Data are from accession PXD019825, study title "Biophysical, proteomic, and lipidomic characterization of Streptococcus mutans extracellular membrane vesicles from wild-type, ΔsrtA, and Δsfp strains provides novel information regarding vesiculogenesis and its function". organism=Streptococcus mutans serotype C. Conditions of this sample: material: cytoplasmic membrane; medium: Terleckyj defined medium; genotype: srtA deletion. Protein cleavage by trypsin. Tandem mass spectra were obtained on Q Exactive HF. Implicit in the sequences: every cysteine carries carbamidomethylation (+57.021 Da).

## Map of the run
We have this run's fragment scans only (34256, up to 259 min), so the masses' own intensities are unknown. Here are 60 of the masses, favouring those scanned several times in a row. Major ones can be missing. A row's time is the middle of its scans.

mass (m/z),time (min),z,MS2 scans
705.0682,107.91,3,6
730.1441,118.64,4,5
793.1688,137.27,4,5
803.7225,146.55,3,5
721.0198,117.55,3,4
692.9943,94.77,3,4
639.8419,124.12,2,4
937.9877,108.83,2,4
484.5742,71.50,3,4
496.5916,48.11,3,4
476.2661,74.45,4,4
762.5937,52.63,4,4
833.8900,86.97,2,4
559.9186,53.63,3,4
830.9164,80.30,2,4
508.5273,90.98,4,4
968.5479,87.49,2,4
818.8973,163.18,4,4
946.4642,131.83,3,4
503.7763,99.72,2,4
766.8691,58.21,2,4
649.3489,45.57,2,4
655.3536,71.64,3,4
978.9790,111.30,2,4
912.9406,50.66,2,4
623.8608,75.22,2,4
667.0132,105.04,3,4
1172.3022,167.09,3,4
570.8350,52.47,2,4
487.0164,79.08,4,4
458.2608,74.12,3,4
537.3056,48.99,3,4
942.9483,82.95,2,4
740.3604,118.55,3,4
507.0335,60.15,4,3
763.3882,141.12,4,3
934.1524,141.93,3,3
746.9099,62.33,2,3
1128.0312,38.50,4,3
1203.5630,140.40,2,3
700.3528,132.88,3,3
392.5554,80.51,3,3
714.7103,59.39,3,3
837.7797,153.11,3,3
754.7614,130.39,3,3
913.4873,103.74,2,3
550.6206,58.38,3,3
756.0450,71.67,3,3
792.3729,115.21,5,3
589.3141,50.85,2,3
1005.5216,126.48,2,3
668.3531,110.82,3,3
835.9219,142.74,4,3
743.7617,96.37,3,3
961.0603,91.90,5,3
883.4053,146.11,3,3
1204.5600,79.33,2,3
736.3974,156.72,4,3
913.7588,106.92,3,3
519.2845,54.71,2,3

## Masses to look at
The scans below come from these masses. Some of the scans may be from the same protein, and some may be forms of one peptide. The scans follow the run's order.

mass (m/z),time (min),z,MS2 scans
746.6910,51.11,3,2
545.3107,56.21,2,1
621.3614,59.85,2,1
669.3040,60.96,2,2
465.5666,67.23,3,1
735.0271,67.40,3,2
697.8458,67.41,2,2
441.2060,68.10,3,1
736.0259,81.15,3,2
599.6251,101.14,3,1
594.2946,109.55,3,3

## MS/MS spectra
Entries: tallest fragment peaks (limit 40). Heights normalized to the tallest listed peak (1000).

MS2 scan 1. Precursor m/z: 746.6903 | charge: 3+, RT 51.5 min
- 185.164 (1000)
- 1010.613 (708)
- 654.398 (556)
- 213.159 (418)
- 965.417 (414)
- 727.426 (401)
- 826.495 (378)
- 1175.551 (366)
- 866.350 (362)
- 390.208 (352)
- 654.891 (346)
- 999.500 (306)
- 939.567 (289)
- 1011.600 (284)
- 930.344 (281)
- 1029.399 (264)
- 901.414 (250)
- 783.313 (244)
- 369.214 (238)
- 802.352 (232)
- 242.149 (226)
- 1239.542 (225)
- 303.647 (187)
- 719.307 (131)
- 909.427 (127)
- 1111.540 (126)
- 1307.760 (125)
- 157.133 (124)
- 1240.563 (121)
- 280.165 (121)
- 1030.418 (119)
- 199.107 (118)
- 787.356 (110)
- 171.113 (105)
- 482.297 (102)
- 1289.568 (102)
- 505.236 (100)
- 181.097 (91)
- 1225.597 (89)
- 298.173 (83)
Call: LVETQDAKNPIVM[+15.9949]MM[+15.9949]DSGAR
Probability: 45%
Also possible: LVETQDAKNPIVM[+15.9949]M[+15.9949]MDSGAR, 40%
The peaks do not settle the modification site.
Marked peaks for the first candidate: a2 at 185.164 | b2 at 213.159 | y4 at 390.208 | y5 at 505.236 | y7-CH4SO at 719.307 | y7 at 783.313 | y8-CH4SO at 866.350 | y8 at 930.344 | y9-CH4SO at 965.417 | b9 at 999.500 | y9 at 1029.399 | y11-CH4SO at 1175.551 | y11 at 1239.542

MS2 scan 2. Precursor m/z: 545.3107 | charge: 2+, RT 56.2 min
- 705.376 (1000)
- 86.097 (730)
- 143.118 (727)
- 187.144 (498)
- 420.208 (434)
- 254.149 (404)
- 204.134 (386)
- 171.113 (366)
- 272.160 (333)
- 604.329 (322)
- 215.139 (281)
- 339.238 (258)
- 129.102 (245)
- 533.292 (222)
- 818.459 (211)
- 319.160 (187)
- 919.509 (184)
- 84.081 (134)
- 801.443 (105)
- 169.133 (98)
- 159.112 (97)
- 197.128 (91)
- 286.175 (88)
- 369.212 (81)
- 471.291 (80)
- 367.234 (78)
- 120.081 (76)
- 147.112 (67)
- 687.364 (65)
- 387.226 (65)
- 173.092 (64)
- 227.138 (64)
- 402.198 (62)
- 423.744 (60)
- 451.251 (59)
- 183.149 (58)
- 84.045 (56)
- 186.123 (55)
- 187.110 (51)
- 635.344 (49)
Call: GLTITAITDGK
Probability: 99%
Marked peaks: imm K-NH3 at 84.081 | imm L/I at 86.097 | y1-H2O at 129.102 | a2 at 143.118 | y1 at 147.112 | b2 at 171.113 | internal TA at 173.092 | y2-H2O at 186.123 | y2-NH3 at 187.110 | internal LT-CO at 187.144 | internal LT-H2O at 197.128 | y2 at 204.134 | internal LT at 215.139 | b3-H2O at 254.149 | b3 at 272.160 | internal ITA at 286.175 | y3 at 319.160 | b4-H2O at 367.234 | internal TITA at 387.226 | y4-H2O at 402.198 | y4 at 420.208 | y9-H2O^2 at 451.251 | y5 at 533.292 | y6 at 604.329 | y7-H2O at 687.364 | y7 at 705.376 | y8 at 818.459 | y9 at 919.509

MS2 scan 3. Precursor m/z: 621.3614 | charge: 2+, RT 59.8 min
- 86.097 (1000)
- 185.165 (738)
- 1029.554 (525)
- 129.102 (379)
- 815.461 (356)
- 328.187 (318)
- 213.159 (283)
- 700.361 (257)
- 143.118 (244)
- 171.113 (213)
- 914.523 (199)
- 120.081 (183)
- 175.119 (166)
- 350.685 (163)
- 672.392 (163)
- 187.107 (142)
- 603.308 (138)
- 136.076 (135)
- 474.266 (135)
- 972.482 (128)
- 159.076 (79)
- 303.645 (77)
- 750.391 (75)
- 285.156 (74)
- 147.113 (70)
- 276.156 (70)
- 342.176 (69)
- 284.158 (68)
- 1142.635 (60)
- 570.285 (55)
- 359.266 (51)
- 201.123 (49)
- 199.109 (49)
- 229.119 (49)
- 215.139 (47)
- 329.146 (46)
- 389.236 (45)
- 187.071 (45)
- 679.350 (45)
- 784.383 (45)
Call: LVDVAQ[+0.9840]DVIIR
Probability: 50%
Marked peaks: imm L/I at 86.097 | internal VA-CO at 143.118 | internal VA at 171.113 | y1 at 175.119 | a2 at 185.165 | b2 at 213.159 | b3 at 328.187 | y7 at 815.461 | y8 at 914.523 | y9 at 1029.554

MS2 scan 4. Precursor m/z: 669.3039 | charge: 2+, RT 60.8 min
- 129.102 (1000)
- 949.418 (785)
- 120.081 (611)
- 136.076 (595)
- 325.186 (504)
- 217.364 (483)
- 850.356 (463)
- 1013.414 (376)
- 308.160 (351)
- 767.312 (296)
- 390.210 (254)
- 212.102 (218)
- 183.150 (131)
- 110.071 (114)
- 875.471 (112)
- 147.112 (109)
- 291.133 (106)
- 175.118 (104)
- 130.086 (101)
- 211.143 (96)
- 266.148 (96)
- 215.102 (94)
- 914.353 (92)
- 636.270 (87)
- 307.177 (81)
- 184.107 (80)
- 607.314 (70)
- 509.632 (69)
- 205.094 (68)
Call: NPIVM[+15.9949]MMDSGAR
Probability: 95%
Marked peaks: y1 at 175.118 | a2 at 184.107 | b2 at 212.102 | b3-H2O at 307.177 | b3-NH3 at 308.160 | b3 at 325.186 | y4 at 390.210 | y6 at 636.270 | y7 at 767.312 | y8-CH4SO at 850.356 | y8 at 914.353 | y9-CH4SO at 949.418 | y9 at 1013.414

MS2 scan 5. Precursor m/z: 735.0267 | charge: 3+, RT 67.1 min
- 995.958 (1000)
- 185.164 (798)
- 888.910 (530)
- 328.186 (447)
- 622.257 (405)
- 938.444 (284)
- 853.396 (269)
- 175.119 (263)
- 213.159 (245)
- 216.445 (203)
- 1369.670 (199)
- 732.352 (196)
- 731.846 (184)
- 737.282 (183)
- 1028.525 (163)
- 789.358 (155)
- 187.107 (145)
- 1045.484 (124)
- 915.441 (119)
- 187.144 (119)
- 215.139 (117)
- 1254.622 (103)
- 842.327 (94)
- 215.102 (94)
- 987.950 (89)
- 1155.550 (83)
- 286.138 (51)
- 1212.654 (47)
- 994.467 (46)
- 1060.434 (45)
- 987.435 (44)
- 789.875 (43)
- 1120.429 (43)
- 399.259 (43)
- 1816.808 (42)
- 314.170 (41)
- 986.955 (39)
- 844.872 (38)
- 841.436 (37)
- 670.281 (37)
Call: unidentified

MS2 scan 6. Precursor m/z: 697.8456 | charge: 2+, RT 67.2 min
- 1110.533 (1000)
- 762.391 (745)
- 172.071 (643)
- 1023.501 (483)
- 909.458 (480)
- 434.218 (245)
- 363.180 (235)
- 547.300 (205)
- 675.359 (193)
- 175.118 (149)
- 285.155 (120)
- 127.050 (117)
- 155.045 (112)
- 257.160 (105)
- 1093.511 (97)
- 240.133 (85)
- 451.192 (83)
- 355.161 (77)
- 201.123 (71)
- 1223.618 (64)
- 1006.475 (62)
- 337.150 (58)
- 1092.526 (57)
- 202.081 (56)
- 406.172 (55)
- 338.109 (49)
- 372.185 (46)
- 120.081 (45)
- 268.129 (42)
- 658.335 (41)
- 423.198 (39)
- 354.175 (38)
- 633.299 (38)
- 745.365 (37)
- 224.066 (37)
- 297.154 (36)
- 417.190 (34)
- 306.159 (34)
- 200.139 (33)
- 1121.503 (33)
Call: GNISNFSQLAGMR
Probability: 99%
Marked peaks: imm F at 120.081 | b2-NH3 at 155.045 | b2 at 172.071 | y1 at 175.118 | internal IS at 201.123 | internal SN at 202.081 | a3 at 257.160 | b3-NH3 at 268.129 | b3 at 285.155 | y2 at 306.159 | b4-H2O at 354.175 | b4-NH3 at 355.161 | y3 at 363.180 | b4 at 372.185 | y4-NH3 at 417.190 | y4 at 434.218 | y5 at 547.300 | b6 at 633.299 | y6-NH3 at 658.335 | y6 at 675.359 | y7-NH3 at 745.365 | y7 at 762.391 | y8 at 909.458 | y9-NH3 at 1006.475 | y9 at 1023.501 | y10-H2O at 1092.526 | y10-NH3 at 1093.511 | y10 at 1110.533 | y11 at 1223.618

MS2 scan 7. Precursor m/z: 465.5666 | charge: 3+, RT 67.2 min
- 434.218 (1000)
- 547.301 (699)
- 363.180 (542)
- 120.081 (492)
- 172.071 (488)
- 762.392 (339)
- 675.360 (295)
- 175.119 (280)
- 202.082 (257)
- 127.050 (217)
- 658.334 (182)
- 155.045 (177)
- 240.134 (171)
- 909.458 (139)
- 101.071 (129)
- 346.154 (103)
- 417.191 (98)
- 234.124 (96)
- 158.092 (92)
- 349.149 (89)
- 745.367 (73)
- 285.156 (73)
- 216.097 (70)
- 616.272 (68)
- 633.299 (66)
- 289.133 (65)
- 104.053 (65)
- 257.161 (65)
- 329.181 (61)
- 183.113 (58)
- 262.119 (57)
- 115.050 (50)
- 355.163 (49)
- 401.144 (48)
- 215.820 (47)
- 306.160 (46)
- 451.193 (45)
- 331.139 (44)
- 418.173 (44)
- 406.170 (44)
Same neutral mass as scan 6, in a different charge state and at about the same time. Shared peaks include scan 6's y1, y2, y3, y4, y5, y6, y7 and y8.
Call: GNISNFSQLAGMR
Probability: 99%
Marked peaks: imm Q at 101.071 | imm M at 104.053 | imm F at 120.081 | b2-NH3 at 155.045 | y1-NH3 at 158.092 | b2 at 172.071 | y1 at 175.119 | internal SN at 202.082 | internal SQ at 216.097 | internal NF-CO at 234.124 | a3 at 257.161 | internal NF at 262.119 | b3 at 285.156 | y2-NH3 at 289.133 | y2 at 306.160 | internal SQL at 329.181 | internal SNF-H2O at 331.139 | y3-NH3 at 346.154 | internal SNF at 349.149 | b4-NH3 at 355.163 | y3 at 363.180 | y4-NH3 at 417.191 | y4 at 434.218 | y5 at 547.301 | b6-NH3 at 616.272 | b6 at 633.299 | y6-NH3 at 658.334 | y6 at 675.360 | y7-NH3 at 745.367 | y7 at 762.392 | y8 at 909.458

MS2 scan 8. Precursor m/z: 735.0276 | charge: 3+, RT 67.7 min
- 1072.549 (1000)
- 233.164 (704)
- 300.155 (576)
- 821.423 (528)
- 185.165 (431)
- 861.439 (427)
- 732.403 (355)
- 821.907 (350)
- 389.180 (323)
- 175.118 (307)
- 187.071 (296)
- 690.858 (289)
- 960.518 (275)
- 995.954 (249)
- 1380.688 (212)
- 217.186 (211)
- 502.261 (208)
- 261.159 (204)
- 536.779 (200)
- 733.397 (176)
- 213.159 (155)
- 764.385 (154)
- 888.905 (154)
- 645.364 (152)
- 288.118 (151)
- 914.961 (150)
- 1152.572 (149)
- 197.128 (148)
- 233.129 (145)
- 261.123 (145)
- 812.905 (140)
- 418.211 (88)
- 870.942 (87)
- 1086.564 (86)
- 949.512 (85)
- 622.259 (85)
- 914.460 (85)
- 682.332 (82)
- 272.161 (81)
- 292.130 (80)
Call: unknown

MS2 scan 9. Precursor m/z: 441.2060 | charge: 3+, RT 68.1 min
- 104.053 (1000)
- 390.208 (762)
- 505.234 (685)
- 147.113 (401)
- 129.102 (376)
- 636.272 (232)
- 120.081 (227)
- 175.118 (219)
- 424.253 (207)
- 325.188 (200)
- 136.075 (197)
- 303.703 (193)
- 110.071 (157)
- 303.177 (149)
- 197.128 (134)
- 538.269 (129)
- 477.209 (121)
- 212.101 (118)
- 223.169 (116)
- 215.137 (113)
Compared with scan 4, the neutral mass is about 16.00 Da lighter. The peaks in common include that scan's b2, b3, y1, y4 and y6.
Call: NPIVMMMDSGAR
Probability: 99%
Marked peaks: imm M at 104.053 | y1 at 175.118 | b2 at 212.101 | y3 at 303.177 | b3 at 325.188 | y4 at 390.208 | b4 at 424.253 | y5 at 505.234 | b5-NH3 at 538.269 | y6 at 636.272

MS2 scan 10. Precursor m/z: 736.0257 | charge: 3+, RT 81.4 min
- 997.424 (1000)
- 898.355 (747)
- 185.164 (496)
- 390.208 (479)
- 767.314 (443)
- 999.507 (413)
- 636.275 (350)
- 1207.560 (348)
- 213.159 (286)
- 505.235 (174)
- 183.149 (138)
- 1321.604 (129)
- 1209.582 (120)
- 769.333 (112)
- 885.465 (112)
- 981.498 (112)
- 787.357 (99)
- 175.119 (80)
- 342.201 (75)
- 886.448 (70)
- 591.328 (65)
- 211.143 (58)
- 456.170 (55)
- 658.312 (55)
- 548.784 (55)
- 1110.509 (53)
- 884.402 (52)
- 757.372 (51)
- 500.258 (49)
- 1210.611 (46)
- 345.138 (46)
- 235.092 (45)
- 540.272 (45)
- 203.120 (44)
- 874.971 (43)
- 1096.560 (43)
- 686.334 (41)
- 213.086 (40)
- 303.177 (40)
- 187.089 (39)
Compared with scan 9, the neutral mass is about 884.46 Da heavier. The peaks in common include that scan's y1, y3, y4, y5 and y6. Moved by the same mass: scan 9's b2 to 1096.560 (b10 here).
Call: LVETQDAKNPIVMMMDSGAR
Probability: 99%
Marked peaks: y1 at 175.119 | internal PI-CO at 183.149 | a2 at 185.164 | internal PI at 211.143 | b2 at 213.159 | y3 at 303.177 | b3 at 342.201 | internal TQD at 345.138 | y4 at 390.208 | b9^2 at 500.258 | y5 at 505.235 | b10-NH3^2 at 540.272 | b10^2 at 548.784 | y6 at 636.275 | b6 at 686.334 | b7 at 757.372 | y7 at 767.314 | b8 at 885.465 | y8 at 898.355 | b9-H2O at 981.498 | y9 at 997.424 | b9 at 999.507 | b10 at 1096.560 | y10 at 1110.509 | y11 at 1207.560 | y12 at 1321.604

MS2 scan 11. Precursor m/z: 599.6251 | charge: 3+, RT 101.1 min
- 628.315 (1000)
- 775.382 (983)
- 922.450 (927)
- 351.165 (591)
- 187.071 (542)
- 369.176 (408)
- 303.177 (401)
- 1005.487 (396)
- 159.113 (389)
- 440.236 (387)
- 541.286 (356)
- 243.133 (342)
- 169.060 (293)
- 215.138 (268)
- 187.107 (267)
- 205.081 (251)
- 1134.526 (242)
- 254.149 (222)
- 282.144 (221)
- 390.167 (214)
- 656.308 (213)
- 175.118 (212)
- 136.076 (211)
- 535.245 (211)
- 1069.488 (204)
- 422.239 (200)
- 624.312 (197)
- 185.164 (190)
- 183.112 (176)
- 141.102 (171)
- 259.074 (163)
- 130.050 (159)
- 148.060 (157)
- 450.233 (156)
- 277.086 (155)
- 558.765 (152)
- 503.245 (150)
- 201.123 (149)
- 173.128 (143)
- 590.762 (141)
Call: EGLSVLEM[+15.9949]FFSTHGAR
Probability: 99%
Marked peaks: internal SV-CO at 159.113 | b2-H2O at 169.060 | internal LS-CO at 173.128 | y1 at 175.118 | internal LS-H2O at 183.112 | b2 at 187.071 | internal SV at 187.107 | internal LS at 201.123 | internal LE-CO at 215.138 | internal LE at 243.133 | internal EM[+15.9949]-H2O at 259.074 | internal EM[+15.9949] at 277.086 | b3-H2O at 282.144 | y3 at 303.177 | b4-H2O at 369.176 | internal LEM[+15.9949] at 390.167 | y4 at 440.236 | y9-CH4SO^2 at 503.245 | y9^2 at 535.245 | y5 at 541.286 | y10-H2O^2 at 590.762 | y11-CH4SO^2 at 624.312 | y6 at 628.315 | y11^2 at 656.308 | y7 at 775.382 | y8 at 922.450 | y9-CH4SO at 1005.487 | y9 at 1069.488 | y10-CH4SO at 1134.526

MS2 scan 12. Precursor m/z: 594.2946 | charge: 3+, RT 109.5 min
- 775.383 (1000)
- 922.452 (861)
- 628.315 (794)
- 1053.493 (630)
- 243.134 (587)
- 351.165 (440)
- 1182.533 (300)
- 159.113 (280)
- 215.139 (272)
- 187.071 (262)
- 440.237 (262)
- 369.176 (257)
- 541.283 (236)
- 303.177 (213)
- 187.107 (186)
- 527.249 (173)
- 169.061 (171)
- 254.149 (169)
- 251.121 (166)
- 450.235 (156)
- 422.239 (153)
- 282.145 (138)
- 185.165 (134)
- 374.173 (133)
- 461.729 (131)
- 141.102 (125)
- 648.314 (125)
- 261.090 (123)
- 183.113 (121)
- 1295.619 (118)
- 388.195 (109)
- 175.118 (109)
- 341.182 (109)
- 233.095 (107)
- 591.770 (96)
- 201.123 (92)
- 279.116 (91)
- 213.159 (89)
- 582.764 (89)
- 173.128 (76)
Relative to scan 11, this peptide measures about 15.99 Da lighter. Recurring here: scan 11's b2, y1, y3, y4, y5, y6, y7 and y8. Shifted by that mass, divided by the ion's charge: scan 11's y9 to 1053.493, y9^2 to 527.249, y11^2 to 648.314.
Call: EGLSVLEMFFSTHGAR
Probability: 99%
Marked peaks: internal SV-CO at 159.113 | b2-H2O at 169.061 | internal LS-CO at 173.128 | y1 at 175.118 | internal LS-H2O at 183.113 | internal VL-CO at 185.165 | b2 at 187.071 | internal SV at 187.107 | internal LS at 201.123 | internal VL at 213.159 | internal LE-CO at 215.139 | internal EM-CO at 233.095 | internal LE at 243.134 | internal MF-CO at 251.121 | internal EM at 261.090 | internal MF at 279.116 | b3-H2O at 282.145 | y3 at 303.177 | b4-H2O at 369.176 | internal LEM at 374.173 | y7^2 at 388.195 | y4 at 440.237 | y8^2 at 461.729 | y9^2 at 527.249 | y5 at 541.283 | y10-H2O^2 at 582.764 | y10^2 at 591.770 | y6 at 628.315 | y11^2 at 648.314 | y7 at 775.383 | y8 at 922.452 | y9 at 1053.493 | y10 at 1182.533 | y11 at 1295.619

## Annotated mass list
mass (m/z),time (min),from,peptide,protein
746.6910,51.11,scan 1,LVETQDAKNPIVM[+15.9949]MM[+15.9949]DSGAR (site uncertain),rpoC
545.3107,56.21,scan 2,GLTITAITDGK,rpoC
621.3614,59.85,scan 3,LVDVAQ[+0.9840]DVIIR (uncertain),"rpoC, if the peptide is right"
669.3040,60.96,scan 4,NPIVM[+15.9949]MMDSGAR,rpoC
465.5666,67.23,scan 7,GNISNFSQLAGMR,rpoC
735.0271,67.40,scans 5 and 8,unknown,-
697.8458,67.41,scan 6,GNISNFSQLAGMR,rpoC
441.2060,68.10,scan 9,NPIVMMMDSGAR,rpoC
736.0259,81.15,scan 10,LVETQDAKNPIVMMMDSGAR,rpoC
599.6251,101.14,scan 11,EGLSVLEM[+15.9949]FFSTHGAR,rpoC
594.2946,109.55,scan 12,EGLSVLEMFFSTHGAR,rpoC

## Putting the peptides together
- Scans 1, 2, 4, 6, 7, 9, 10, 11 and 12: 5 peptides of DNA-directed RNA polymerase subunit beta' (rpoC, Q8DS47). These scans cover residues 717-749, 770-785 and 824-834 of its 1209 residues. Scan 3 may belong here too.